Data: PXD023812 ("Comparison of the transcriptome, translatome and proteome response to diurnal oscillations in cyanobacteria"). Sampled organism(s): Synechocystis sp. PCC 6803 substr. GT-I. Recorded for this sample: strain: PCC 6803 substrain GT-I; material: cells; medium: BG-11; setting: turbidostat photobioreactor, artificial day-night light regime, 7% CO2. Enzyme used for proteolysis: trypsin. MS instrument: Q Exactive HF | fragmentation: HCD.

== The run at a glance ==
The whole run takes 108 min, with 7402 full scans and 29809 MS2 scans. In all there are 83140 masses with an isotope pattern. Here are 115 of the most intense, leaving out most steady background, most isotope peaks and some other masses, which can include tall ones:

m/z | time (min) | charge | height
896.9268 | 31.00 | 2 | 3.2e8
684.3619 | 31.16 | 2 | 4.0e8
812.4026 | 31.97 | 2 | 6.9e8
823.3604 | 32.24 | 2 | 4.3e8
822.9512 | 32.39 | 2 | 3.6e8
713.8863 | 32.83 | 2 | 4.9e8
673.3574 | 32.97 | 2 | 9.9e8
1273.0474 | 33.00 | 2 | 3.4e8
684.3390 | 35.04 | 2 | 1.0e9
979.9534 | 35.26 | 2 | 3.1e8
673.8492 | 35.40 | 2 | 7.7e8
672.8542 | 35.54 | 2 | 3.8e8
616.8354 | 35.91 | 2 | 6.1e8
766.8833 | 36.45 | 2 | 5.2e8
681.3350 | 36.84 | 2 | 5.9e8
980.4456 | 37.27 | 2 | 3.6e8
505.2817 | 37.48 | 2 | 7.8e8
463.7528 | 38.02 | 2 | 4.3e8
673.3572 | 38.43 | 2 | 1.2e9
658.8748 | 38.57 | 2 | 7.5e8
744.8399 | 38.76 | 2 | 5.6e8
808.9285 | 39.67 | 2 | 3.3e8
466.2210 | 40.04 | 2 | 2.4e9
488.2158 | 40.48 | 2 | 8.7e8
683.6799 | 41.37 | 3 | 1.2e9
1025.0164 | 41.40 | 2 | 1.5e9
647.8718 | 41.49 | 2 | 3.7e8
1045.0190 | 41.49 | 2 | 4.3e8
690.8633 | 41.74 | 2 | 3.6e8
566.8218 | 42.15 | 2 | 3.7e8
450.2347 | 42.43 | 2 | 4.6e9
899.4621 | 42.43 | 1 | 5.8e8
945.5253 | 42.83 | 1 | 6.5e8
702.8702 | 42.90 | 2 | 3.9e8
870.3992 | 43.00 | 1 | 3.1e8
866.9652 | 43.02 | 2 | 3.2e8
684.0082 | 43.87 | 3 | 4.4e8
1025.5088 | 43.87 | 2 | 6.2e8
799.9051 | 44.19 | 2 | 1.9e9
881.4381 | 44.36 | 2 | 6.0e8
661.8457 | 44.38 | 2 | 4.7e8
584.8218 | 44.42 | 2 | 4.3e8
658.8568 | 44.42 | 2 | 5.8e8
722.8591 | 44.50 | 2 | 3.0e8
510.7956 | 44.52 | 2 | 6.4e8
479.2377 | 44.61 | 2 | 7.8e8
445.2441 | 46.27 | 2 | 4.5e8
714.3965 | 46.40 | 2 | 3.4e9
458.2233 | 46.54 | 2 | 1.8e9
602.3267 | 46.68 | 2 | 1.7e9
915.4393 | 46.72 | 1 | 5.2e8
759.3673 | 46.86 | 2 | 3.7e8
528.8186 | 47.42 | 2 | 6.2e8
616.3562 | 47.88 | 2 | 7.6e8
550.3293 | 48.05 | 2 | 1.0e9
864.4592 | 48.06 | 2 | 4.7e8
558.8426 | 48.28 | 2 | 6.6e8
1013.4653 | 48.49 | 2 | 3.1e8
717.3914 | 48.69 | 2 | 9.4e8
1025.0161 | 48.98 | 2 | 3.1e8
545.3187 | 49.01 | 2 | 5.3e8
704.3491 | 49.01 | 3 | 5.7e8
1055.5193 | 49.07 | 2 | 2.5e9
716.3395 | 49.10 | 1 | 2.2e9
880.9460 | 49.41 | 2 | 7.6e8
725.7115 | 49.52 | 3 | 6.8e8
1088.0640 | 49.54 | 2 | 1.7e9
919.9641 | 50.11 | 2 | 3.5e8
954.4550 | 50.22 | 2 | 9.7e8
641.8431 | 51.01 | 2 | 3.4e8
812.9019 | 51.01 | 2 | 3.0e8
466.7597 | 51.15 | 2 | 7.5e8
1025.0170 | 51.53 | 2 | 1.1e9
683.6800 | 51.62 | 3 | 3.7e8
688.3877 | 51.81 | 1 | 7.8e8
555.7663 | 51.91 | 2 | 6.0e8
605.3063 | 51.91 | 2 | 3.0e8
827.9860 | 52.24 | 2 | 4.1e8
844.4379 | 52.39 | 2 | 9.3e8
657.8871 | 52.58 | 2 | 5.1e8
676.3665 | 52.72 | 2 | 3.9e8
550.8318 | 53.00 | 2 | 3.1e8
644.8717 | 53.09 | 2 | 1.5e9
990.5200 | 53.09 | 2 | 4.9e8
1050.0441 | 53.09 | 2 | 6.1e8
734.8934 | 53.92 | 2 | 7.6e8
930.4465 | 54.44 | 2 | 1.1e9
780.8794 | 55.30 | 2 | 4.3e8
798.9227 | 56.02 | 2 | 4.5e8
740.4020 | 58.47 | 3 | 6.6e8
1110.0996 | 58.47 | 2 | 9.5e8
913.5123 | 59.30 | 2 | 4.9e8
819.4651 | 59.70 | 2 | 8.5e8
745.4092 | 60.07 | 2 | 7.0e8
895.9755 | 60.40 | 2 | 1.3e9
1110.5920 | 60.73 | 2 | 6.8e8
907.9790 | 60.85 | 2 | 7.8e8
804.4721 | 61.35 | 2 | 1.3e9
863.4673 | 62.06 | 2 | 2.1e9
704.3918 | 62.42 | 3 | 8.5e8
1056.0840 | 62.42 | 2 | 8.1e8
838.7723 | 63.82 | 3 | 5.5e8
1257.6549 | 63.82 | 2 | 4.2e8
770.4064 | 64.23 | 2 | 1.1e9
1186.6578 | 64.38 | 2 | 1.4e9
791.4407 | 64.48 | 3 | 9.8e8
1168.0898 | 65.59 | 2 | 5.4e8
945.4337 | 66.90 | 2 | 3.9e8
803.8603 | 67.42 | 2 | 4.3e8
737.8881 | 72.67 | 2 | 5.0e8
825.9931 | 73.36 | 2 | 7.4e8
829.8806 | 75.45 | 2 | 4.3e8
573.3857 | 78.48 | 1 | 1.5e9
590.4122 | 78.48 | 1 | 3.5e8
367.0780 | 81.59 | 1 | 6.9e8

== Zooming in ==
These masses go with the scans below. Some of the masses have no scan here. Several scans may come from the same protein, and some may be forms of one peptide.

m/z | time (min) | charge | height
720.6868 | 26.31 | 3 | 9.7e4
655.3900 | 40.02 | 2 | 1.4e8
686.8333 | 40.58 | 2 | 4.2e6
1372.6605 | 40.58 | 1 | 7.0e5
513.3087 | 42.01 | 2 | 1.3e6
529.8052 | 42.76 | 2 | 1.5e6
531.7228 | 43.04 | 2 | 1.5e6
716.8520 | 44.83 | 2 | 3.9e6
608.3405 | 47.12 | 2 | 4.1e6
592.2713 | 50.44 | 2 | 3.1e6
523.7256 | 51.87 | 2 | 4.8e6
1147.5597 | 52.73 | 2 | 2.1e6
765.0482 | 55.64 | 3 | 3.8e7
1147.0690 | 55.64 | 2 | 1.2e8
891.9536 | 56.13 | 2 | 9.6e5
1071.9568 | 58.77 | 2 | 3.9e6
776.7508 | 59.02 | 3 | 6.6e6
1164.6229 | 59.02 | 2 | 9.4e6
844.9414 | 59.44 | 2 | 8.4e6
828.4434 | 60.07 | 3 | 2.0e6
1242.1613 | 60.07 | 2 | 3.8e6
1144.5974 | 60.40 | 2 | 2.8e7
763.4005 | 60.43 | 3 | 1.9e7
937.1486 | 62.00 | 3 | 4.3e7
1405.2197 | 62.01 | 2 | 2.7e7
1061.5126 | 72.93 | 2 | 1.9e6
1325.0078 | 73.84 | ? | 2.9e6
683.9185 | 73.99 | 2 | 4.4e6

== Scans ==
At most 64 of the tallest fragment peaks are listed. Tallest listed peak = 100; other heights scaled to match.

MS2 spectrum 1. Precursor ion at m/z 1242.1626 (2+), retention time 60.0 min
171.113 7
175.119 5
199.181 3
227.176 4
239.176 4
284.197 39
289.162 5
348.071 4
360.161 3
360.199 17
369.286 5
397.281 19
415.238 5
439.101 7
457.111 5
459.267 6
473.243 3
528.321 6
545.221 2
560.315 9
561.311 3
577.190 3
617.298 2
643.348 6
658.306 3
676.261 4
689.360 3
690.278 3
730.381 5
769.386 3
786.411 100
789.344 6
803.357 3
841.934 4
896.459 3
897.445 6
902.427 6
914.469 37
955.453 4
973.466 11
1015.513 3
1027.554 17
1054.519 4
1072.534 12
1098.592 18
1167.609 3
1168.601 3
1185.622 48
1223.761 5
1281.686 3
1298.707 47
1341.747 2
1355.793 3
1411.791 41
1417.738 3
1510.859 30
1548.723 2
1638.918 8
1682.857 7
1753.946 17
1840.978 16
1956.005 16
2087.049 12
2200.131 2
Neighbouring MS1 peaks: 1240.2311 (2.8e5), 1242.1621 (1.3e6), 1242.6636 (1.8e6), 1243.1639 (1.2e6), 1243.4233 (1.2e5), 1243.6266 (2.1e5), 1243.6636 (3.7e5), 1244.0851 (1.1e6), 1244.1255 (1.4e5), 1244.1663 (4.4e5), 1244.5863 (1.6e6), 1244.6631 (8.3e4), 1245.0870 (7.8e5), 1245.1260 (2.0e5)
Assignment: AVIIMDSN[+0.9840]QVILSAIQPETVANR
Est. probability: 0.98
Fragment annotation: 171.113 (b2) | 175.119 (y1) | 199.181 (II-CO internal) | 227.176 (II internal) | 284.197 (b3) | 289.162 (y2) | 360.161 (IMD internal) | 360.199 (y3) | 369.286 (a4) | 397.281 (b4) | 459.267 (y4) | 473.243 (IIMD internal) | 528.321 (b5) | 560.315 (y5) | 643.348 (b6) | 689.360 (y6) | 730.381 (b7) | 769.386 (y7-NH3) | 786.411 (y7) | 896.459 (y8-H2O) | 897.445 (y8-NH3) | 914.469 (y8) | 955.453 (b9-H2O) | 973.466 (b9) | 1027.554 (y9) | 1054.519 (b10-H2O) | 1072.534 (b10) | 1098.592 (y10) | 1167.609 (b11-H2O) | 1168.601 (b11-NH3) | 1185.622 (b11) | 1281.686 (b12-NH3) | 1298.707 (b12) | 1411.791 (y13) | 1510.859 (y14) | 1638.918 (y15) | 1753.946 (y16) | 1840.978 (y17) | 1956.005 (y18) | 2087.049 (y19) | 2200.131 (y20)

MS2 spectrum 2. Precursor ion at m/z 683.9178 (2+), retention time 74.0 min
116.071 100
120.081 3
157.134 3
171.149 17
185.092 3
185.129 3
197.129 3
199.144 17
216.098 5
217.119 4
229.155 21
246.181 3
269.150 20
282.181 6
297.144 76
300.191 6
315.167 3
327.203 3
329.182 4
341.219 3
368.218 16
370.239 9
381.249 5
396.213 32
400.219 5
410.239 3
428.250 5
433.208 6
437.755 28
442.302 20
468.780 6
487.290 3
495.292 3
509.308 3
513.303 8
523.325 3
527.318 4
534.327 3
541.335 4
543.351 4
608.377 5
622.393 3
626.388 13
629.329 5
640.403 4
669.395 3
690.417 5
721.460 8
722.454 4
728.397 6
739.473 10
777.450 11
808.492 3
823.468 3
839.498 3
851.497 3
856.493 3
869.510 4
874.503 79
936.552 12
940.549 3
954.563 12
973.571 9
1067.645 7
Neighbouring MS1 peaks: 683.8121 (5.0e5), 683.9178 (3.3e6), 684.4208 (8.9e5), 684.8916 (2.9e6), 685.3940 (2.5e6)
Assignment: VVTVNLISQLALP
Est. probability: 0.99
Fragment annotation: 116.071 (y1) | 171.149 (a2) | 199.144 (b2) | 229.155 (y2) | 282.181 (b3-H2O) | 300.191 (b3) | 315.167 (TVN internal) | 327.203 (VNL internal) | 329.182 (ISQ internal) | 341.219 (NLI internal) | 381.249 (b4-H2O) | 400.219 (SQLA internal) | 428.250 (TVNL internal) | 495.292 (b5-H2O) | 513.303 (b5) | 541.335 (y5) | 608.377 (b6-H2O) | 626.388 (b6) | 721.460 (b7-H2O) | 739.473 (b7) | 808.492 (b8-H2O) | 936.552 (b9-H2O) | 954.563 (b9) | 1067.645 (b10)

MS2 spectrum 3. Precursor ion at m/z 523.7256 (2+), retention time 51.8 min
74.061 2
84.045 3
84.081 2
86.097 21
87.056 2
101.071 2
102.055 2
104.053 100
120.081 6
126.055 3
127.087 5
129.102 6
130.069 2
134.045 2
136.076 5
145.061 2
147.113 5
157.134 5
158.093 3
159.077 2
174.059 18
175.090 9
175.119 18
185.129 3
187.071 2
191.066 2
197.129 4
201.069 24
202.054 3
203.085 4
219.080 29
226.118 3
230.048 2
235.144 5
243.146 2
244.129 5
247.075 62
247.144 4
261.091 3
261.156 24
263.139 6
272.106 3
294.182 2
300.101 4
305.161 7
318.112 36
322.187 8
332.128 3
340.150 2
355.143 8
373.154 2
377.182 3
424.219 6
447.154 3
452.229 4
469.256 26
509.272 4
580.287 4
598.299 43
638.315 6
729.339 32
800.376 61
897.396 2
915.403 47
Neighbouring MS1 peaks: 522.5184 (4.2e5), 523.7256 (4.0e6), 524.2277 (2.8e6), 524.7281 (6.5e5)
Assignment: MDAMEFFR
Est. probability: 0.99
Fragment annotation: 84.045 (imm(E-H2O)) | 102.055 (imm(E)) | 104.053 (imm(M)) | 120.081 (imm(F)) | 158.093 (y1-NH3) | 159.077 (DA-CO internal) | 175.090 (AM-CO internal) | 175.119 (y1) | 187.071 (DA internal) | 203.085 (AM internal) | 219.080 (a2) | 247.075 (b2) | 261.091 (ME internal) | 300.101 (b3-H2O) | 305.161 (y2-NH3) | 318.112 (b3) | 322.187 (y2) | 332.128 (AME internal) | 447.154 (DAME internal) | 452.229 (y3-NH3) | 469.256 (y3) | 580.287 (y4-H2O) | 598.299 (y4) | 729.339 (y5) | 800.376 (y6) | 897.396 (y7-H2O) | 915.403 (y7)

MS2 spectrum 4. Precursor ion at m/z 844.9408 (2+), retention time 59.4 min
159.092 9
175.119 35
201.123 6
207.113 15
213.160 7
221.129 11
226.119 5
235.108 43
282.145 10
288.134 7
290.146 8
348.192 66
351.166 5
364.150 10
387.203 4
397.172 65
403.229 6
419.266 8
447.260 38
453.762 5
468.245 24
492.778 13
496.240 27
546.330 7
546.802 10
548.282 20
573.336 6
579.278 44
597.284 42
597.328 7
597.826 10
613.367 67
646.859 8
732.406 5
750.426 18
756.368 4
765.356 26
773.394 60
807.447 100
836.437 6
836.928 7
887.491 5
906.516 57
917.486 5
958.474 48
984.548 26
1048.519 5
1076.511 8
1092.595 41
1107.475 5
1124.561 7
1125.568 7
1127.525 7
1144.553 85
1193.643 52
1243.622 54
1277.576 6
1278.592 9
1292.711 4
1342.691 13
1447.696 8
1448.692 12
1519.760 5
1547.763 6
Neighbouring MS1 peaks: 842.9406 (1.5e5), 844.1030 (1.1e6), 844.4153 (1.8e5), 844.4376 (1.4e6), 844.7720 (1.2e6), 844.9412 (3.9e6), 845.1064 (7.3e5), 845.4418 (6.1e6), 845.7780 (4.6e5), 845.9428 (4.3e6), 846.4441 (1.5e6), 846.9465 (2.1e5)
Assignment: [-17.0265]-QGLDVTWVGHPLLDR
Est. probability: 0.99
Fragment annotation: 159.092 (imm(W)) | 175.119 (y1) | 201.123 (VT internal) | 282.145 (b3) | 288.134 (TW internal) | 290.146 (y2) | 387.203 (VTW internal) | 397.172 (b4) | 403.229 (y3) | 453.762 (y8++) | 468.245 (a5) | 496.240 (b5) | 546.802 (y9++) | 579.278 (b6-H2O) | 597.284 (b6) | 597.328 (y10++) | 597.826 (y10++ isotope) | 613.367 (y5) | 646.859 (y11++) | 750.426 (y6) | 765.356 (b7-H2O) | 807.447 (y7) | 906.516 (y8) | 1048.519 (a10) | 1076.511 (b10) | 1092.595 (y9) | 1193.643 (y10) | 1292.711 (y11)

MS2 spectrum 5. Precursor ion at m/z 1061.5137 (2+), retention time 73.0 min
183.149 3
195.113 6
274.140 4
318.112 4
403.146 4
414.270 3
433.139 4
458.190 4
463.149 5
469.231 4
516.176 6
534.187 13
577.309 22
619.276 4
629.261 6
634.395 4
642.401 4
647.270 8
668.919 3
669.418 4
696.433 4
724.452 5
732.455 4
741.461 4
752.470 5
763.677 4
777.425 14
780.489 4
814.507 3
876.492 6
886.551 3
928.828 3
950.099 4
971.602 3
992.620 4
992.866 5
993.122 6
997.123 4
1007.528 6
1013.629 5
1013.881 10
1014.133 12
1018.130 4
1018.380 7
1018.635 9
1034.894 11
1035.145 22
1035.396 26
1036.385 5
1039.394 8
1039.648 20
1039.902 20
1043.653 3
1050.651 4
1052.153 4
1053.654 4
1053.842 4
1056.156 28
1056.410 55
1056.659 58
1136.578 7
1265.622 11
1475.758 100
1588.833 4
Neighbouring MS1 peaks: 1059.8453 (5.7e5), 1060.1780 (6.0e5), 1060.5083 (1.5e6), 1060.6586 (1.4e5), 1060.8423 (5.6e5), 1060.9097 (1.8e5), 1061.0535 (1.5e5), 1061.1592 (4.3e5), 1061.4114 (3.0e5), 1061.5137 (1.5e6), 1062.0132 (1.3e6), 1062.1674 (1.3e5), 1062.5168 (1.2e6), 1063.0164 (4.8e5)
Assignment: TDMDALPIEEMVSLPFASR
Est. probability: 0.99
Fragment annotation: 318.112 (MDA internal) | 433.139 (DMDA internal) | 463.149 (b4) | 469.231 (PIEE internal) | 516.176 (b5-H2O) | 534.187 (b5) | 577.309 (y5) | 619.276 (a6) | 629.261 (b6-H2O) | 647.270 (b6) | 777.425 (y7) | 876.492 (y8) | 1007.528 (y9) | 1136.578 (y10) | 1265.622 (y11) | 1475.758 (y13) | 1588.833 (y14)

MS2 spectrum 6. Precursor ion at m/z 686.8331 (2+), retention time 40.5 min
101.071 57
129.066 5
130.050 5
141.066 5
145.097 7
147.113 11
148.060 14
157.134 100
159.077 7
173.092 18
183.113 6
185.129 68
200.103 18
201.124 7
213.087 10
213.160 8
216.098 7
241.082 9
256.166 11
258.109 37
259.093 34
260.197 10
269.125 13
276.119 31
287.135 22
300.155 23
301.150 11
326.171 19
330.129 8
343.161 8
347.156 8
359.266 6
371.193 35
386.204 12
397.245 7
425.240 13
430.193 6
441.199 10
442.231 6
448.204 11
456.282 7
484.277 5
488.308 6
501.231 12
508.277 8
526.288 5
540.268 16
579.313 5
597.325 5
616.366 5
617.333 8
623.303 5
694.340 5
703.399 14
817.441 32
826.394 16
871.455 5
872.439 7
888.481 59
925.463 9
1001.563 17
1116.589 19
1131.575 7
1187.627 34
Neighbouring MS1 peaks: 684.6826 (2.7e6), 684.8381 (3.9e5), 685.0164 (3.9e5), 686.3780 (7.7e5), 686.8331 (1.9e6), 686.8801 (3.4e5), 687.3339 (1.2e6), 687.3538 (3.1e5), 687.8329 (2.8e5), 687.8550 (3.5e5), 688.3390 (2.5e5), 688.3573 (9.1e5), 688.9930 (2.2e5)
Assignment: ASQVDPDLVTAQE
Est. probability: 0.99
Fragment annotation: 101.071 (imm(Q)) | 130.050 (y1-H2O) | 141.066 (b2-H2O) | 148.060 (y1) | 159.077 (b2) | 258.109 (y2-H2O) | 259.093 (y2-NH3) | 269.125 (b3-H2O) | 276.119 (y2) | 287.135 (b3) | 301.150 (TAQ internal) | 326.171 (PDL internal) | 330.129 (y3-NH3) | 343.161 (QVD internal) | 347.156 (y3) | 386.204 (b4) | 425.240 (PDLV internal) | 430.193 (y4-H2O) | 441.199 (DPDL internal) | 448.204 (y4) | 501.231 (b5) | 526.288 (PDLVT internal) | 597.325 (PDLVTA internal) | 826.394 (b8) | 872.439 (y8) | 925.463 (b9)
Probably co-isolated: AIADLANSQEVLK/2 at m/z 686.38, with 147.113 (y1) | 185.129 (b2) | 256.166 (b3) | 260.197 (y2) | 359.266 (y3) | 371.193 (b4) | 484.277 (b5) | 488.308 (y4) | 616.366 (y5) | 703.399 (y6) | 817.441 (y7) | 888.481 (y8) | 1001.563 (y9) | 1116.589 (y10) | 1187.627 (y11)

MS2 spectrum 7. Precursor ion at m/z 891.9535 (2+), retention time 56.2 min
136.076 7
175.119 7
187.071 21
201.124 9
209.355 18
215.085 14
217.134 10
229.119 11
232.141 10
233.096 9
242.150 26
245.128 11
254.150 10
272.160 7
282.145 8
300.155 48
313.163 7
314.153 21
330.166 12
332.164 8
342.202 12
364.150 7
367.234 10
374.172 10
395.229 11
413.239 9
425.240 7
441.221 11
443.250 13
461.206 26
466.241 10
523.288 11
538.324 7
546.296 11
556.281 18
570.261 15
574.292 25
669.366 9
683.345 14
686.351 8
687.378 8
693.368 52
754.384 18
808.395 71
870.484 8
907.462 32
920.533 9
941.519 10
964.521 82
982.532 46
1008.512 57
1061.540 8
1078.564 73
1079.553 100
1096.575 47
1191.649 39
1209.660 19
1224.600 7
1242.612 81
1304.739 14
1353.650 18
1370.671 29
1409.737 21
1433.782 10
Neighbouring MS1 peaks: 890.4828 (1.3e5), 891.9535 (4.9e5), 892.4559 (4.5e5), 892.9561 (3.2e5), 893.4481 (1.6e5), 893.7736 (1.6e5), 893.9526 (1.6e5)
Assignment: EGILQYATVN[+0.9840]NLSFGR
Est. probability: 0.98
Fragment annotation: 136.076 (imm(Y)) | 175.119 (y1) | 187.071 (b2) | 201.124 (TV internal) | 232.141 (y2) | 242.150 (LQ internal) | 272.160 (a3) | 282.145 (b3-H2O) | 300.155 (b3) | 395.229 (b4-H2O) | 413.239 (b4) | 466.241 (y4) | 523.288 (b5-H2O) | 686.351 (b6-H2O) | 693.368 (y6) | 808.395 (y7) | 907.462 (y8) | 1008.512 (y9) | 1061.540 (y10-H2O) | 1079.553 (y10) | 1224.600 (y11-H2O) | 1242.612 (y11) | 1353.650 (y12-NH3) | 1370.671 (y12)

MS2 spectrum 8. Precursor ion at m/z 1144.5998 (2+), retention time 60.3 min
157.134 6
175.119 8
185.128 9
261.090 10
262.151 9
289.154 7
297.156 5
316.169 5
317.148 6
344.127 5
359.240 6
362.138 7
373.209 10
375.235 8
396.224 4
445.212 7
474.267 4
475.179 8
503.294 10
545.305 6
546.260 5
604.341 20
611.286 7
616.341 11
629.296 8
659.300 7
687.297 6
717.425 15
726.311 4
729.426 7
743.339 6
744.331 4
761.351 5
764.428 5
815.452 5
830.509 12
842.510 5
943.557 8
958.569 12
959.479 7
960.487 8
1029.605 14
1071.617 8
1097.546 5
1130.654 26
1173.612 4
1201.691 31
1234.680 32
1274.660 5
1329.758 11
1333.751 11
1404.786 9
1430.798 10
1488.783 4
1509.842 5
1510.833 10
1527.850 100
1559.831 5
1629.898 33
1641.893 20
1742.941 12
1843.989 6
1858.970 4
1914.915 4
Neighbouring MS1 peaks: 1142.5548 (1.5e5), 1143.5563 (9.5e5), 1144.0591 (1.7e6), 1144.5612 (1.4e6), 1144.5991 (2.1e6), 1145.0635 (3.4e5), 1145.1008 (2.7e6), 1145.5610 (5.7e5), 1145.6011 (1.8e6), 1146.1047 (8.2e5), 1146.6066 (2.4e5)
Assignment: AIMETTNPTQATAQLLTQLSR
Est. probability: 0.99
Fragment annotation: 157.134 (a2) | 175.119 (y1) | 185.128 (b2) | 261.090 (ME internal) | 262.151 (y2) | 316.169 (b3) | 317.148 (TTN internal) | 344.127 (MET-H2O internal) | 362.138 (MET internal) | 375.235 (y3) | 445.212 (b4) | 503.294 (y4) | 546.260 (b5) | 604.341 (y5) | 629.296 (b6-H2O) | 717.425 (y6) | 743.339 (b7-H2O) | 744.331 (b7-NH3) | 761.351 (b7) | 764.428 (y14++) | 830.509 (y7) | 958.569 (y8) | 1029.605 (y9) | 1130.654 (y10) | 1201.691 (y11) | 1329.758 (y12) | 1430.798 (y13) | 1509.842 (y14-H2O) | 1510.833 (y14-NH3) | 1527.850 (y14) | 1641.893 (y15) | 1742.941 (y16) | 1843.989 (y17)
Probably co-isolated: QMLEDIATLTGGQVISEDAGLK/2 at m/z 1145.09, with 1173.612 (y12) | 1274.660 (y13) | 1488.783 (y15) | 1559.831 (y16)

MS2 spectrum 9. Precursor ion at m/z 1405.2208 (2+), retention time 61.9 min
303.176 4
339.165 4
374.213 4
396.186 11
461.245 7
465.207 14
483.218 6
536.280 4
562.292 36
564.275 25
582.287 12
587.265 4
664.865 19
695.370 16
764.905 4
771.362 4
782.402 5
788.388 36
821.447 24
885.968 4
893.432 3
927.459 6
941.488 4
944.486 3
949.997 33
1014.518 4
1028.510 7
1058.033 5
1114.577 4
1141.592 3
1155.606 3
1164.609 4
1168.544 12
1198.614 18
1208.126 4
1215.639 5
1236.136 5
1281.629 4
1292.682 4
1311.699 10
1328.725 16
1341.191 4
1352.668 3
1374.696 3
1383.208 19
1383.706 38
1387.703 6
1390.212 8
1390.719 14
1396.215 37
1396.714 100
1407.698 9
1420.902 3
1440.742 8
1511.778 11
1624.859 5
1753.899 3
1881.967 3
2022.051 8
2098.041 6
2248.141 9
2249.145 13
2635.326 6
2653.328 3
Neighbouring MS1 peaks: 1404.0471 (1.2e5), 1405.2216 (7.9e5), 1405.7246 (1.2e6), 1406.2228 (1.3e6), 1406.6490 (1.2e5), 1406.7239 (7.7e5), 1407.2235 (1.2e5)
Assignment: [-17.0265]-QNLGSVLSEQELAELGLTRPETSAQR
Est. probability: 0.99
Fragment annotation: 303.176 (y2) | 339.165 (b3) | 374.213 (y3) | 396.186 (b4) | 461.245 (y4) | 465.207 (b5-H2O) | 483.218 (b5) | 562.292 (y5) | 564.275 (b6-H2O) | 582.287 (b6) | 695.370 (b7) | 764.905 (y14++) | 771.362 (y7-NH3) | 782.402 (b8) | 788.388 (y7) | 821.447 (y15++) | 885.968 (y16++) | 893.432 (b9-H2O) | 927.459 (y8-NH3) | 941.488 (y17-NH3++) | 944.486 (y8) | 949.997 (y17++) | 1014.518 (y18++) | 1028.510 (y9-NH3) | 1058.033 (y19++) | 1114.577 (y20++) | 1141.592 (y10-NH3) | 1155.606 (y21-NH3++) | 1168.544 (b11) | 1198.614 (y11-NH3) | 1215.639 (y11) | 1236.136 (y23++) | 1281.629 (b12) | 1292.682 (y24++) | 1311.699 (y12-NH3) | 1328.725 (y12) | 1341.191 (y25-NH3++) | 1352.668 (b13) | 1396.215 (parent-H2O++) | 1396.714 (parent-NH3++) | 1440.742 (y13-NH3) | 1511.778 (y14-NH3) | 1624.859 (y15-NH3) | 1753.899 (y16-NH3) | 1881.967 (y17-NH3) | 2022.051 (b19) | 2098.041 (y19-NH3) | 2248.141 (b21) | 2249.145 (b21 isotope) | 2635.326 (b25)

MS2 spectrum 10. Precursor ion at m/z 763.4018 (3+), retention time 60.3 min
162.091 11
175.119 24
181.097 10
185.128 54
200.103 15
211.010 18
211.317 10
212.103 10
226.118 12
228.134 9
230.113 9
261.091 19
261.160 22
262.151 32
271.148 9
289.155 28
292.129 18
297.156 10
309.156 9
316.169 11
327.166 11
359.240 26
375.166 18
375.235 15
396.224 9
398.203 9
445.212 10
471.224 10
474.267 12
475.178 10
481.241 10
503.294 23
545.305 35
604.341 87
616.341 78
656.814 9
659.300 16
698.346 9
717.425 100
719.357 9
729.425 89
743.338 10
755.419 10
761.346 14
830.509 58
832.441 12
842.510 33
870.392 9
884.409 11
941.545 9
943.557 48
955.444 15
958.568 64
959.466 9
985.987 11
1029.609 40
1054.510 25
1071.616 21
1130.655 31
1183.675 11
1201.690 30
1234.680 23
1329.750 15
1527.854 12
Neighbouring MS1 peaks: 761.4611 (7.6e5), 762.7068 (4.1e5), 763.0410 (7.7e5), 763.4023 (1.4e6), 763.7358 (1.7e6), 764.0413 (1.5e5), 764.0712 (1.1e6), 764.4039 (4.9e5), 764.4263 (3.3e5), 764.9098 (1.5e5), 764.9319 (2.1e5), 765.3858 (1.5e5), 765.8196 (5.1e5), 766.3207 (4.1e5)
The same neutral mass as scan 8, at another charge and at about the same time. The peaks in common include scan 8's y6, y7, y8, y9, y10, y11, y12 and y14.
Assignment: AIMETTNPTQATAQLLTQLSR
Est. probability: 0.99
Fragment annotation: 175.119 (y1) | 185.128 (b2) | 200.103 (QA internal) | 212.103 (NP internal) | 230.113 (TQ internal) | 261.091 (ME internal) | 262.151 (y2) | 309.156 (PTQ-H2O internal) | 316.169 (b3) | 327.166 (PTQ internal) | 375.235 (y3) | 398.203 (PTQA internal) | 445.212 (b4) | 503.294 (y4) | 604.341 (y5) | 717.425 (y6) | 743.338 (b7-H2O) | 755.419 (y14-H2O++) | 761.346 (b7) | 830.509 (y7) | 941.545 (y8-NH3) | 958.568 (y8) | 1029.609 (y9) | 1130.655 (y10) | 1183.675 (y11-H2O) | 1201.690 (y11) | 1329.750 (y12) | 1527.854 (y14)

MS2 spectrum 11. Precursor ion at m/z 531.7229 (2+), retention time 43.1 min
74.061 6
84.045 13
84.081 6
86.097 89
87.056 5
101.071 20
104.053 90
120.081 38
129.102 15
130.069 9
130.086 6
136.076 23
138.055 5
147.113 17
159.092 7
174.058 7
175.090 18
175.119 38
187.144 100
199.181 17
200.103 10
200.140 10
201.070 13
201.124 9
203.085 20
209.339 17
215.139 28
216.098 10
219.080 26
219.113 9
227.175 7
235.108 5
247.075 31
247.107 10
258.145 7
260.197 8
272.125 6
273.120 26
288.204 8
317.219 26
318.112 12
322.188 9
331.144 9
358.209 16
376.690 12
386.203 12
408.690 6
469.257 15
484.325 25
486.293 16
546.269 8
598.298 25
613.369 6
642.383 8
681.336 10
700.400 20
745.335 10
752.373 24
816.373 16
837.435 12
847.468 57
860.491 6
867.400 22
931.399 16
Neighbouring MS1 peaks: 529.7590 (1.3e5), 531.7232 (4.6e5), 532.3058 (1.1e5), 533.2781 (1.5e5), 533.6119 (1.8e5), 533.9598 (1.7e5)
Against scan 3, the neutral mass is about 15.99 Da heavier. The peaks in common include scan 3's b2, b3, y1, y2, y3 and y4. Moved by the same mass: that scan's y5 to 745.335, y6 to 816.373, y7 to 931.399.
Assignment: MDAM[+15.9949]EFFR
Est. probability: 0.99
Fragment annotation: 84.045 (imm(E-H2O)) | 104.053 (imm(M)) | 120.081 (imm(F)) | 175.119 (y1) | 219.080 (a2) | 247.075 (b2) | 318.112 (b3) | 322.188 (y2) | 376.690 (y6-CH4SO++) | 408.690 (y6++) | 469.257 (y3) | 598.298 (y4) | 681.336 (y5-CH4SO) | 745.335 (y5) | 752.373 (y6-CH4SO) | 816.373 (y6) | 867.400 (y7-CH4SO) | 931.399 (y7)

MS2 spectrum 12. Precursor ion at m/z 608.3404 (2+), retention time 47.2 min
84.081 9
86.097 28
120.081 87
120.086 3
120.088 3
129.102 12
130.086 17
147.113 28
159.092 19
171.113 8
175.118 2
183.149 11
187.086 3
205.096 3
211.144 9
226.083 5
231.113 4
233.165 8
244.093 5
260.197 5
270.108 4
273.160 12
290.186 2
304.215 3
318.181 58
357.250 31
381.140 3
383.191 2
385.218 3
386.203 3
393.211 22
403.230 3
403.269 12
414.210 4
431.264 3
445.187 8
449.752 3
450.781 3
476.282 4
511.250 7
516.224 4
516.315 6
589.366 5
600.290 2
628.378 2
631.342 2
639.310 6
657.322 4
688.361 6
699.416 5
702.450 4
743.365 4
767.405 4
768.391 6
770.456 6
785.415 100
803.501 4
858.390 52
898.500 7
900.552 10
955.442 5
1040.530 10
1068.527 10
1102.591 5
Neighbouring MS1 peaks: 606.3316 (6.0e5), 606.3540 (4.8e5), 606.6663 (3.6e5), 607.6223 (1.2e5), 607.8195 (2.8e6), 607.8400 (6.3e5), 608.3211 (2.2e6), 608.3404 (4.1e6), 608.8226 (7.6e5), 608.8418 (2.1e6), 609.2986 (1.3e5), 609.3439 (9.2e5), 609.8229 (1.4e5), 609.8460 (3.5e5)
Assignment: LGFLPGDLQQK
Est. probability: 0.99
Fragment annotation: 84.081 (imm(K-NH3)) | 86.097 (imm(L/I)) | 120.081 (imm(F)) | 129.102 (y1-H2O) | 130.086 (y1-NH3) | 147.113 (y1) | 171.113 (b2) | 183.149 (LP-CO internal) | 205.096 (GF internal) | 211.144 (LP internal) | 270.108 (PGD internal) | 290.186 (a3) | 318.181 (b3) | 383.191 (LPGD internal) | 385.218 (y3-H2O) | 386.203 (y3-NH3) | 393.211 (y7++) | 403.230 (y3) | 403.269 (a4) | 431.264 (b4) | 449.752 (y8++) | 511.250 (PGDLQ internal) | 516.315 (y4) | 631.342 (y5) | 639.310 (PGDLQQ internal) | 688.361 (y6) | 767.405 (y7-H2O) | 768.391 (y7-NH3) | 785.415 (y7) | 898.500 (y8) | 1102.591 (y10)

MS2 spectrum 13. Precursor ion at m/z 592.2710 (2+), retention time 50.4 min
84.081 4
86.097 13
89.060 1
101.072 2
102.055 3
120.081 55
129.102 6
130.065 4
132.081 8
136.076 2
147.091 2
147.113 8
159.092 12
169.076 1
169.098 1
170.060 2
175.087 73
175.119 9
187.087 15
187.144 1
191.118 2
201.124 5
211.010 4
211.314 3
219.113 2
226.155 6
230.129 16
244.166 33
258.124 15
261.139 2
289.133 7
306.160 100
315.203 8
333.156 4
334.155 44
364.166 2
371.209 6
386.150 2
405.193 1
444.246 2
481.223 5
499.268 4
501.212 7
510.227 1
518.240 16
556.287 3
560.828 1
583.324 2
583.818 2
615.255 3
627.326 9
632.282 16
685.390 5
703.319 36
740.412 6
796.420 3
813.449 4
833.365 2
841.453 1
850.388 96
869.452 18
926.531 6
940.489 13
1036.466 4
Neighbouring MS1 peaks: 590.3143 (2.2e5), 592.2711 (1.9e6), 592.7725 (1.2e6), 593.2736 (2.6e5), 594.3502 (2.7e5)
Assignment: FWFANPDMR
Est. probability: 0.99
Fragment annotation: 120.081 (imm(F)) | 159.092 (imm(W)) | 175.119 (y1) | 191.118 (FA-CO internal) | 219.113 (FA internal) | 289.133 (y2-NH3) | 306.160 (y2) | 333.156 (FAN internal) | 334.155 (b2) | 405.193 (WFA internal) | 481.223 (b3) | 501.212 (y4-NH3) | 510.227 (y8-NH3++) | 518.240 (y4) | 615.255 (y5-NH3) | 632.282 (y5) | 703.319 (y6) | 833.365 (y7-NH3) | 850.388 (y7) | 1036.466 (y8)

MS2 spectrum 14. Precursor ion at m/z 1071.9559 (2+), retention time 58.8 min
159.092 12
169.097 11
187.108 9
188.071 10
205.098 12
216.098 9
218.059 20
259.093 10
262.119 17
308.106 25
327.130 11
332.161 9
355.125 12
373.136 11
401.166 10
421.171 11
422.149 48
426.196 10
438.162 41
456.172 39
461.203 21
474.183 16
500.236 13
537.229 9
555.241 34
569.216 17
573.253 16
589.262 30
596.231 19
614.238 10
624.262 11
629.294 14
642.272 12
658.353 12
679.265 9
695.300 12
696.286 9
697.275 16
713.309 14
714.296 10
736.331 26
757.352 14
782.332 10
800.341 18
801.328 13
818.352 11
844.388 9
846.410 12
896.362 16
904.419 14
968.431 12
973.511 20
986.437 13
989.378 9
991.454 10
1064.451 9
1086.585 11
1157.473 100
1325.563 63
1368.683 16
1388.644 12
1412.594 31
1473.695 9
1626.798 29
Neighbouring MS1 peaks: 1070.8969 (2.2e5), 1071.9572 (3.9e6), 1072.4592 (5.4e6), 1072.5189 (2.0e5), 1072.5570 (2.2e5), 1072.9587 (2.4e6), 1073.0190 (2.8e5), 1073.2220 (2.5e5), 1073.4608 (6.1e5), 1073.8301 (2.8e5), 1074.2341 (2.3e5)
Assignment: EENTVSASPAPAYEQFC[+57.0215]GW
Est. probability: 0.99
Fragment annotation: 159.092 (imm(W)) | 169.097 (PA internal) | 187.108 (VS internal) | 205.098 (y1) | 216.098 (NT internal) | 218.059 (C[+57.0215]G internal) | 259.093 (b2) | 262.119 (y2) | 308.106 (FC[+57.0215] internal) | 332.161 (PAY internal) | 355.125 (b3-H2O) | 373.136 (b3) | 421.171 (YEQ internal) | 422.149 (y3) | 456.172 (b4-H2O) | 461.203 (PAYE internal) | 474.183 (b4) | 555.241 (b5-H2O) | 569.216 (y4) | 573.253 (b5) | 589.262 (PAYEQ internal) | 629.294 (PAPAYE internal) | 642.272 (b6-H2O) | 697.275 (y5) | 713.309 (b7-H2O) | 714.296 (b7-NH3) | 736.331 (PAYEQF internal) | 800.341 (b8-H2O) | 801.328 (b8-NH3) | 818.352 (b8) | 968.431 (b10-H2O) | 986.437 (b10) | 989.378 (y7) | 1157.473 (y9) | 1325.563 (y11) | 1412.594 (y12)

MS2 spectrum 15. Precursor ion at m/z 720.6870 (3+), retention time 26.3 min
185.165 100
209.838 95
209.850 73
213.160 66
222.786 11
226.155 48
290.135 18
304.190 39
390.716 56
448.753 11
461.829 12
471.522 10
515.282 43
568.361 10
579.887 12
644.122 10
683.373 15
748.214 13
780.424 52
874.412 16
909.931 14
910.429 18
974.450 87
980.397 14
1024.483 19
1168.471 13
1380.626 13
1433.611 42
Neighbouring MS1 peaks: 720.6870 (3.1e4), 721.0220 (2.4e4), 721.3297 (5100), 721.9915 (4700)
Assignment: IVEAYERSEN[+0.9840]TSPPAPKPSS
Est. probability: 0.80
Fragment annotation: 185.165 (a2) | 213.160 (b2) | 226.155 (PK internal) | 290.135 (y3) | 390.716 (y8++) | 515.282 (y5) | 683.373 (y7) | 780.424 (y8) | 874.412 (y16++) | 909.931 (y17++) | 910.429 (y17++ isotope) | 974.450 (y18++) | 1380.626 (b12)

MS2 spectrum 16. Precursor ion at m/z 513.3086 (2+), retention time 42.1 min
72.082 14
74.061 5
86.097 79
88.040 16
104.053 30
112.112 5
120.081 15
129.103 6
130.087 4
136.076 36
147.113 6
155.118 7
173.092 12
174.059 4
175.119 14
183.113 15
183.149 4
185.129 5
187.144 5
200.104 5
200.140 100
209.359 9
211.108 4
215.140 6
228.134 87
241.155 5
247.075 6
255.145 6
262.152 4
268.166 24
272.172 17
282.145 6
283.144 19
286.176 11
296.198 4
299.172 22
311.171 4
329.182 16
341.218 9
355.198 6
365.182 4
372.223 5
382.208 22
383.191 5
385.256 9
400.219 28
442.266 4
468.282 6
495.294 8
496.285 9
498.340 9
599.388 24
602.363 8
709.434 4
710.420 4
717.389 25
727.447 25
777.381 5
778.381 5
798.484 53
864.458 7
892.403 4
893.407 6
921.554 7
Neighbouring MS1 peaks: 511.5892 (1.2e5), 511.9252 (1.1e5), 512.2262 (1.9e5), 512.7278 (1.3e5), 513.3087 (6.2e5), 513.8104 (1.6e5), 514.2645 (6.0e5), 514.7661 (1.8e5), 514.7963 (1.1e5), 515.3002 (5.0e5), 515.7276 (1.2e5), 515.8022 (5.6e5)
Assignment: NLAQTLLPR
Est. probability: 0.99
Fragment annotation: 74.061 (imm(T)) | 86.097 (imm(L/I)) | 175.119 (y1) | 185.129 (LA internal) | 187.144 (TL-CO internal) | 200.104 (AQ internal) | 200.140 (a2) | 211.108 (b2-NH3) | 215.140 (TL internal) | 228.134 (b2) | 255.145 (y2-NH3) | 272.172 (y2) | 282.145 (b3-NH3) | 299.172 (b3) | 385.256 (y3) | 498.340 (y4) | 599.388 (y5) | 709.434 (y6-H2O) | 710.420 (y6-NH3) | 727.447 (y6) | 798.484 (y7)

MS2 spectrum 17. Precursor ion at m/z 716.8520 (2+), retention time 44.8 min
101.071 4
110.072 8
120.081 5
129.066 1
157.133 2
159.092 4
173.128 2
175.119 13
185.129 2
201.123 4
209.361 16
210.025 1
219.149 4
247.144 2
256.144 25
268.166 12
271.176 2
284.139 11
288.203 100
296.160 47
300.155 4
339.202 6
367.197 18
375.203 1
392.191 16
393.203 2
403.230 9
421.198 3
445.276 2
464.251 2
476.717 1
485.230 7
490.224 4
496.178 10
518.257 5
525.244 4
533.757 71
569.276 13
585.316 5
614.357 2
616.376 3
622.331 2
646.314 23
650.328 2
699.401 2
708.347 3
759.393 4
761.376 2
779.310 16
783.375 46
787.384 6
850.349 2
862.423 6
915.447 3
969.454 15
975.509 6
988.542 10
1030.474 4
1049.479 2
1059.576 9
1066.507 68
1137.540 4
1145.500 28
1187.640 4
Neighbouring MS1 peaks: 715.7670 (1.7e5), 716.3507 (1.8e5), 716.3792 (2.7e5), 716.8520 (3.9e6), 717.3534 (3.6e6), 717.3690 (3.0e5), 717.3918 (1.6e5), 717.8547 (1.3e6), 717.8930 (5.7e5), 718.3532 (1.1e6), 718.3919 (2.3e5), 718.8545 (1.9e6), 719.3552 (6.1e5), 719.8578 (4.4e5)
Assignment: [-17.0265]-QALAPWHQDDLR
Est. probability: 0.99
Fragment annotation: 101.071 (imm(Q)) | 110.072 (imm(H)) | 157.133 (AL-CO internal) | 159.092 (imm(W)) | 175.119 (y1) | 185.129 (AL internal) | 256.144 (PW-CO internal) | 268.166 (a3) | 271.176 (y2-NH3) | 284.139 (PW internal) | 288.203 (y2) | 296.160 (b3) | 339.202 (a4) | 367.197 (b4) | 392.191 (y6++) | 403.230 (y3) | 421.198 (PWH internal) | 464.251 (b5) | 476.717 (y7-NH3++) | 485.230 (y7++) | 496.178 (HQDD internal) | 518.257 (y4) | 525.244 (y8-NH3++) | 533.757 (y8++) | 569.276 (y9++) | 622.331 (a6) | 646.314 (y5) | 650.328 (b6) | 759.393 (a7) | 779.310 (PWHQDD internal) | 783.375 (y6) | 787.384 (b7) | 915.447 (b8) | 969.454 (y7) | 1030.474 (b9) | 1049.479 (y8-NH3) | 1066.507 (y8) | 1137.540 (y9) | 1145.500 (b10)

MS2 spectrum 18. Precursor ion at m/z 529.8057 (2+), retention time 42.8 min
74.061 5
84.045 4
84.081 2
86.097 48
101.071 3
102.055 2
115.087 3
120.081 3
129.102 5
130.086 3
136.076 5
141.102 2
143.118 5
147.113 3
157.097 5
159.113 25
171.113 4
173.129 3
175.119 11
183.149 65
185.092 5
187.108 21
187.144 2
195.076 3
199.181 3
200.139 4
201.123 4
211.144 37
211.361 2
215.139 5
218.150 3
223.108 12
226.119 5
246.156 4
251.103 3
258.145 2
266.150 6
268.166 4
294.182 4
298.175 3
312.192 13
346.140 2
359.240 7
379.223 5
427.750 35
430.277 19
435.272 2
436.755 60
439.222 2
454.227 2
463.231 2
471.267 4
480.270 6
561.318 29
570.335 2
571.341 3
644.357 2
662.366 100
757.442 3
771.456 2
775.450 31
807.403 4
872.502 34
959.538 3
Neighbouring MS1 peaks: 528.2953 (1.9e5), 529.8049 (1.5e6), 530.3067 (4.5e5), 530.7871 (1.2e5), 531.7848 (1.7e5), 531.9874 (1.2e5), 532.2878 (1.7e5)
Assignment: VSPLTMAIAR
Est. probability: 0.99
Fragment annotation: 74.061 (imm(T)) | 86.097 (imm(L/I)) | 157.097 (SP-CO internal) | 159.113 (a2) | 175.119 (y1) | 183.149 (PL-CO internal) | 185.092 (SP internal) | 187.108 (b2) | 187.144 (LT-CO internal) | 211.144 (PL internal) | 215.139 (LT internal) | 246.156 (y2) | 266.150 (b3-H2O) | 294.182 (PLT-H2O internal) | 298.175 (SPL internal) | 312.192 (PLT internal) | 359.240 (y3) | 379.223 (y7-H2O++) | 427.750 (y8-H2O++) | 430.277 (y4) | 436.755 (y8++) | 471.267 (y9-H2O++) | 480.270 (y9++) | 561.318 (y5) | 644.357 (y6-H2O) | 662.366 (y6) | 757.442 (y7-H2O) | 775.450 (y7) | 872.502 (y8) | 959.538 (y9)

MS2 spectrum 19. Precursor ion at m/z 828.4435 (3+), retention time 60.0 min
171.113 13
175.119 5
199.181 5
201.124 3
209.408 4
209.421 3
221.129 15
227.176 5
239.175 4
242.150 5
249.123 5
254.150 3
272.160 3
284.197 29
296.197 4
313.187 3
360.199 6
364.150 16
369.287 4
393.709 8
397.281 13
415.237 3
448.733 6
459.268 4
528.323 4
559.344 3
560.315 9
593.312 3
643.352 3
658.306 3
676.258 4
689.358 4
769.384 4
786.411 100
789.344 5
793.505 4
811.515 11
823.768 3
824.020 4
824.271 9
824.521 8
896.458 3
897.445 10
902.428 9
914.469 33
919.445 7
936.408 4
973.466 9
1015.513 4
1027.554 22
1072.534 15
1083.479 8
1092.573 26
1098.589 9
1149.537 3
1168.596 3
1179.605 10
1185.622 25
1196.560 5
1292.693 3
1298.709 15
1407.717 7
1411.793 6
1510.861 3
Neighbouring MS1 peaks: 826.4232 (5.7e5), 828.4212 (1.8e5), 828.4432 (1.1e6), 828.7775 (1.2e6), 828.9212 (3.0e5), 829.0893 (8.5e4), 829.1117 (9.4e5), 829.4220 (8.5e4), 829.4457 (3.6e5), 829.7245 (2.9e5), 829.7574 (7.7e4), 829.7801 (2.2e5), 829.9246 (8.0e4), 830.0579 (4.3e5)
The same neutral mass as scan 1, at another charge and at about the same time. Recurring here: that scan's y5, y6, y7, y8, y9, y10, y13 and y14.
Assignment: AVIIMDSN[+0.9840]QVILSAIQPETVANR
Est. probability: 0.80
Next best: AVIIMDSNQ[+0.9840]VILSAIQPETVANR 0.15
Fragment annotation, taking the likeliest candidate: 171.113 (b2) | 175.119 (y1) | 199.181 (II-CO internal) | 201.124 (LS internal) | 227.176 (II internal) | 242.150 (IQ internal) | 254.150 (LSA-H2O internal) | 272.160 (LSA internal) | 284.197 (b3) | 313.187 (AIQ internal) | 360.199 (y3) | 369.287 (a4) | 393.709 (y7++) | 397.281 (b4) | 448.733 (y8-H2O++) | 459.268 (y4) | 528.323 (b5) | 560.315 (y5) | 593.312 (y11++) | 643.352 (b6) | 689.358 (y6) | 769.384 (y7-NH3) | 786.411 (y7) | 896.458 (y8-H2O) | 897.445 (y8-NH3) | 914.469 (y8) | 973.466 (b9) | 1027.554 (y9) | 1072.534 (b10) | 1098.589 (y10) | 1168.596 (b11-NH3) | 1185.622 (b11) | 1298.709 (b12) | 1411.793 (y13) | 1510.861 (y14)

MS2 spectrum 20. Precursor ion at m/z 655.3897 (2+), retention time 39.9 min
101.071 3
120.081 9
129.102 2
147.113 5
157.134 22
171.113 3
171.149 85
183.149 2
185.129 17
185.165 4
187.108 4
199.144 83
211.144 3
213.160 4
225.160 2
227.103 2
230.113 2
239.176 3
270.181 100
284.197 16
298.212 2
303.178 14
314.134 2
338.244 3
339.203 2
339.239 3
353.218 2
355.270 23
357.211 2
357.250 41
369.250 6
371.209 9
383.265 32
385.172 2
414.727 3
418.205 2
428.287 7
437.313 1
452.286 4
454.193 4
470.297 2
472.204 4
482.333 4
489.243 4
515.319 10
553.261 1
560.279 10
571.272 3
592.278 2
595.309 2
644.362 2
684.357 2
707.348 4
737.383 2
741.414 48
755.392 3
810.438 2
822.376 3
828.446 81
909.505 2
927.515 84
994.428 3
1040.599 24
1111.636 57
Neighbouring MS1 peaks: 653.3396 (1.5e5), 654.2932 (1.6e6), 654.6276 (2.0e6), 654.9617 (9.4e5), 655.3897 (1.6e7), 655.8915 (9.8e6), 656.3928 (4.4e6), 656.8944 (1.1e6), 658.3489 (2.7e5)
Assignment: VVAIVSPESAPIK
Est. probability: 0.99
Fragment annotation: 129.102 (y1-H2O) | 147.113 (y1) | 157.134 (AI-CO internal) | 171.113 (VA internal) | 171.149 (a2) | 183.149 (PI-CO internal) | 185.129 (AI internal) | 185.165 (IV-CO internal) | 187.108 (VS internal) | 199.144 (b2) | 211.144 (PI internal) | 213.160 (IV internal) | 227.103 (PE internal) | 270.181 (b3) | 284.197 (VAI internal) | 314.134 (SPE internal) | 339.239 (y3-H2O) | 355.270 (a4) | 357.250 (y3) | 371.209 (y7++) | 383.265 (b4) | 385.172 (PESA internal) | 414.727 (y8++) | 428.287 (y4) | 482.333 (b5) | 515.319 (y5) | 595.309 (PESAPI internal) | 644.362 (y6) | 741.414 (y7) | 810.438 (y8-H2O) | 828.446 (y8) | 909.505 (y9-H2O) | 927.515 (y9) | 1040.599 (y10) | 1111.636 (y11)

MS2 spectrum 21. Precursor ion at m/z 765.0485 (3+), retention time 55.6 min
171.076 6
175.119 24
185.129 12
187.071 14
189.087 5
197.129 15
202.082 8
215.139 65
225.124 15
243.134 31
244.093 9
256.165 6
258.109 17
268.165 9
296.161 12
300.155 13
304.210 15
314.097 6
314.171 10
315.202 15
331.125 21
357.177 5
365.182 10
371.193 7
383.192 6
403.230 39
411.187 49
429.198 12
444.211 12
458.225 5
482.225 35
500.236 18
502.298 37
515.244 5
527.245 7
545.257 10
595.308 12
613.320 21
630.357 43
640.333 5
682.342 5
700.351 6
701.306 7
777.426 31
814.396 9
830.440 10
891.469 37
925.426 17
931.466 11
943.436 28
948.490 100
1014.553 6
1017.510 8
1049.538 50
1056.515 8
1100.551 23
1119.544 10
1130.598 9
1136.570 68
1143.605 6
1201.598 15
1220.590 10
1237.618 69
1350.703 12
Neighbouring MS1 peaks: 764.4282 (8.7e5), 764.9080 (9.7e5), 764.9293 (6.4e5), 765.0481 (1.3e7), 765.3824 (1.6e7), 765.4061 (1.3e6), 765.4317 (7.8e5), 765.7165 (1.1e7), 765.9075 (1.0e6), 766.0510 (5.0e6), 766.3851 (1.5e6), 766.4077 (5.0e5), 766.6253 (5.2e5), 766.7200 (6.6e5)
Assignment: ELADALSNELTSTGNFQVVER
Est. probability: 0.99
Fragment annotation: 171.076 (TS-H2O internal) | 175.119 (y1) | 185.129 (LA internal) | 187.071 (AD internal) | 189.087 (TS internal) | 202.082 (SN internal) | 215.139 (a2) | 225.124 (b2-H2O) | 243.134 (b2) | 244.093 (NE internal) | 258.109 (ADA internal) | 296.161 (b3-H2O) | 300.155 (LAD internal) | 314.171 (b3) | 331.125 (SNE internal) | 357.177 (NEL internal) | 371.193 (LADA internal) | 403.230 (y3) | 411.187 (b4-H2O) | 429.198 (b4) | 444.211 (LSNE internal) | 458.225 (NELT internal) | 482.225 (b5-H2O) | 500.236 (b5) | 502.298 (y4) | 595.308 (b6-H2O) | 613.320 (b6) | 630.357 (y5) | 682.342 (b7-H2O) | 700.351 (b7) | 777.426 (y6) | 814.396 (b8) | 891.469 (y7) | 925.426 (b9-H2O) | 931.466 (y8-NH3) | 943.436 (b9) | 948.490 (y8) | 1049.538 (y9) | 1056.515 (b10) | 1119.544 (y10-NH3) | 1136.570 (y10) | 1220.590 (y11-NH3) | 1237.618 (y11) | 1350.703 (y12)

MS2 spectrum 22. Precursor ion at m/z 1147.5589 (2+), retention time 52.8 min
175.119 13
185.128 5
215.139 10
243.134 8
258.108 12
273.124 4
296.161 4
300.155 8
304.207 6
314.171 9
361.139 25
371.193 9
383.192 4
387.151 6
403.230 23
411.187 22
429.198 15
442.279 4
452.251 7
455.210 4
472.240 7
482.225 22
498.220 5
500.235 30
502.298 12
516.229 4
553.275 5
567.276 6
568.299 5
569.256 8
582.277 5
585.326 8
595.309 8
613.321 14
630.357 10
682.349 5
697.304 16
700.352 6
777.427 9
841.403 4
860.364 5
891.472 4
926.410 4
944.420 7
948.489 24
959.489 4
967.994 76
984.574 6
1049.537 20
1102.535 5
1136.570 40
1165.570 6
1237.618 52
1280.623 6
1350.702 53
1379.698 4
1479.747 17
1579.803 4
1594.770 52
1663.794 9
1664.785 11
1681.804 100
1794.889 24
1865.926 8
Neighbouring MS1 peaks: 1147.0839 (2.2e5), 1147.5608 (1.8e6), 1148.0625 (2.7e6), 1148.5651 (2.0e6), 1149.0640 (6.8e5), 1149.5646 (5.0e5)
Relative to scan 21, the neutral mass is about 0.98 Da heavier. Shared peaks include that scan's y5, y6, y7, y8, y9, y10, y11 and y12. Moved by the same mass: that scan's b9 to 944.420.
Assignment: ELADALSN[+0.9840]ELTSTGNFQVVER
Est. probability: 0.99
Fragment annotation: 175.119 (y1) | 185.128 (LA internal) | 215.139 (a2) | 243.134 (b2) | 258.108 (ADA internal) | 296.161 (b3-H2O) | 300.155 (LAD internal) | 314.171 (b3) | 371.193 (LADA internal) | 403.230 (y3) | 411.187 (b4-H2O) | 429.198 (b4) | 472.240 (a5) | 482.225 (b5-H2O) | 500.235 (b5) | 502.298 (y4) | 585.326 (a6) | 595.309 (b6-H2O) | 613.321 (b6) | 630.357 (y5) | 700.352 (b7) | 777.427 (y6) | 841.403 (y15++) | 891.472 (y7) | 926.410 (b9-H2O) | 944.420 (b9) | 948.489 (y8) | 1049.537 (y9) | 1136.570 (y10) | 1237.618 (y11) | 1350.702 (y12) | 1479.747 (y13) | 1594.770 (y14) | 1663.794 (y15-H2O) | 1664.785 (y15-H2O isotope) | 1681.804 (y15) | 1794.889 (y16) | 1865.926 (y17)

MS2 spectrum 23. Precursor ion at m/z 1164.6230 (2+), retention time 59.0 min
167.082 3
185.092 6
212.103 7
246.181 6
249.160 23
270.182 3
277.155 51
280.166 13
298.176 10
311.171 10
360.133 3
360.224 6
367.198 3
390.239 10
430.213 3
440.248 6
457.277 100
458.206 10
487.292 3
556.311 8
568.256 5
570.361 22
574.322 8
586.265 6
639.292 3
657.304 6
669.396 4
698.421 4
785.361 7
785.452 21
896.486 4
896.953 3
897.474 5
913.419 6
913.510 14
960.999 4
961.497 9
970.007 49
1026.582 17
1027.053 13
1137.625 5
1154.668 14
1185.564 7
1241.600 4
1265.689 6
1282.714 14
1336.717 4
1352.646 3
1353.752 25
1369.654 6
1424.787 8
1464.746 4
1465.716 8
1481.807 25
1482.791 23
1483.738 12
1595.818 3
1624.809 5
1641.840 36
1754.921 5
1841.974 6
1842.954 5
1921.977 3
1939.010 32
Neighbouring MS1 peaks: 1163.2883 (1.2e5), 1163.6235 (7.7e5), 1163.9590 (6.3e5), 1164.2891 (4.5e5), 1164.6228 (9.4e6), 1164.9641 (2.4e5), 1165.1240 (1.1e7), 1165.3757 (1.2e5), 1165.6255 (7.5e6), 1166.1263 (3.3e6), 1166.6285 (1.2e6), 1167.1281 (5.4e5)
Assignment: YLLPSIC[+57.0215]GAAQQLQSQLPNVK
Est. probability: 0.99
Fragment annotation: 167.082 (PS-H2O internal) | 185.092 (PS internal) | 212.103 (PN internal) | 246.181 (y2) | 249.160 (a2) | 277.155 (b2) | 280.166 (LPS-H2O internal) | 298.176 (LPS internal) | 311.171 (PNV internal) | 360.133 (C[+57.0215]GAA internal) | 360.224 (y3) | 390.239 (b3) | 440.248 (y4-NH3) | 457.277 (y4) | 458.206 (PSIC[+57.0215] internal) | 487.292 (b4) | 556.311 (b5-H2O) | 570.361 (y5) | 574.322 (b5) | 586.265 (PSIC[+57.0215]GA internal) | 669.396 (b6-H2O) | 698.421 (y6) | 785.452 (y7) | 896.486 (y8-NH3) | 913.510 (y8) | 960.999 (y18-H2O++) | 961.497 (y18-NH3++) | 970.007 (y18++) | 1137.625 (y10-NH3) | 1265.689 (y11-NH3) | 1282.714 (y11) | 1336.717 (y12-NH3) | 1353.752 (y12) | 1424.787 (y13) | 1481.807 (y14) | 1624.809 (y15-NH3) | 1641.840 (y15) | 1754.921 (y16) | 1921.977 (y18-NH3) | 1939.010 (y18)

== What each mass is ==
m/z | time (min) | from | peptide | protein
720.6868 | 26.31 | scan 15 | IVEAYERSEN[+0.9840]TSPPAPKPSS (uncertain) | slr2047, if the peptide is right
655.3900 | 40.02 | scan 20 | VVAIVSPESAPIK | ssl2874
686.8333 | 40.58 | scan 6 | ASQVDPDLVTAQE | peptidylprolyl isomerase (Q55780)
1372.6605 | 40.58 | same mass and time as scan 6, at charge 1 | ASQVDPDLVTAQE | peptidylprolyl isomerase (Q55780)
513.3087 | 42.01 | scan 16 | NLAQTLLPR | sll0100
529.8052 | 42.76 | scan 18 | VSPLTMAIAR | lpxB
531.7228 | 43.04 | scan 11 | MDAM[+15.9949]EFFR | cpcS2
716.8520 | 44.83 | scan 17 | [-17.0265]-QALAPWHQDDLR | thiE
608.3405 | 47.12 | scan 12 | LGFLPGDLQQK | slr2047
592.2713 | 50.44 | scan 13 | FWFANPDMR | cpcS2
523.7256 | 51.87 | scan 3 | MDAMEFFR | cpcS2
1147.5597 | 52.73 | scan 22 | ELADALSN[+0.9840]ELTSTGNFQVVER | Sll1835 protein (P73111)
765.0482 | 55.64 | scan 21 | ELADALSNELTSTGNFQVVER | Sll1835 protein (P73111)
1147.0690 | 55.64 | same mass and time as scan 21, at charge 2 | ELADALSNELTSTGNFQVVER | Sll1835 protein (P73111)
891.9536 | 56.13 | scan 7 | EGILQYATVN[+0.9840]NLSFGR | sll0755
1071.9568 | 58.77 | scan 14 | EENTVSASPAPAYEQFC[+57.0215]GW | cpcS2
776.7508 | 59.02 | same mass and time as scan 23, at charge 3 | YLLPSIC[+57.0215]GAAQQLQSQLPNVK | lpxB
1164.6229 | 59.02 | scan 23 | YLLPSIC[+57.0215]GAAQQLQSQLPNVK | lpxB
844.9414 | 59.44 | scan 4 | [-17.0265]-QGLDVTWVGHPLLDR | lpxB
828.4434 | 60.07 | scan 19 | AVIIMDSN[+0.9840]QVILSAIQPETVANR (site uncertain) | ssl2874
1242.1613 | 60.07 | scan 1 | AVIIMDSN[+0.9840]QVILSAIQPETVANR | ssl2874
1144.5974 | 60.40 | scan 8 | AIMETTNPTQATAQLLTQLSR | thiE
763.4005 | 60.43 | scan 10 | AIMETTNPTQATAQLLTQLSR | thiE
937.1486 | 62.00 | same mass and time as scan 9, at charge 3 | [-17.0265]-QNLGSVLSEQELAELGLTRPETSAQR | Sll1835 protein (P73111)
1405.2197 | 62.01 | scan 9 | [-17.0265]-QNLGSVLSEQELAELGLTRPETSAQR | Sll1835 protein (P73111)
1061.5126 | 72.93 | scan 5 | TDMDALPIEEMVSLPFASR | sll0100
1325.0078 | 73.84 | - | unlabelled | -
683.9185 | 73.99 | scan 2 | VVTVNLISQLALP | slr0575

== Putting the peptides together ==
- Scans 1, 19 and 20: 2 peptides of Putative regulatory protein ssl2874 (ssl2874, P74607). These scans cover residues 19-31 and 54-76 of its 89 residues.
- Scans 3, 11, 13 and 14: 3 peptides of Chromophore lyase CpcS/CpeS 2 (cpcS2, P73092). These scans cover residues 1-8, 141-149 and 174-192 of its 192 residues.
- Scans 4, 18 and 23: 3 peptides of Lipid-A-disaccharide synthase (lpxB, Q57310). These scans cover residues 159-173, 210-230 and 297-306 of its 394 residues.
- Scans 5 and 16: 2 peptides of Probable hydrolase sll0100 (sll0100, P54984). These scans cover residues 5-13 and 76-94 of its 393 residues.
- Scans 8, 10 and 17: 2 peptides of Thiamine-phosphate synthase (thiE, P72965). These scans cover residues 49-60 and 320-340 of its 343 residues.
- Scans 9, 21 and 22: 2 peptides of Sll1835 protein (sll1835, P73111). These scans cover residues 65-111 of its 265 residues.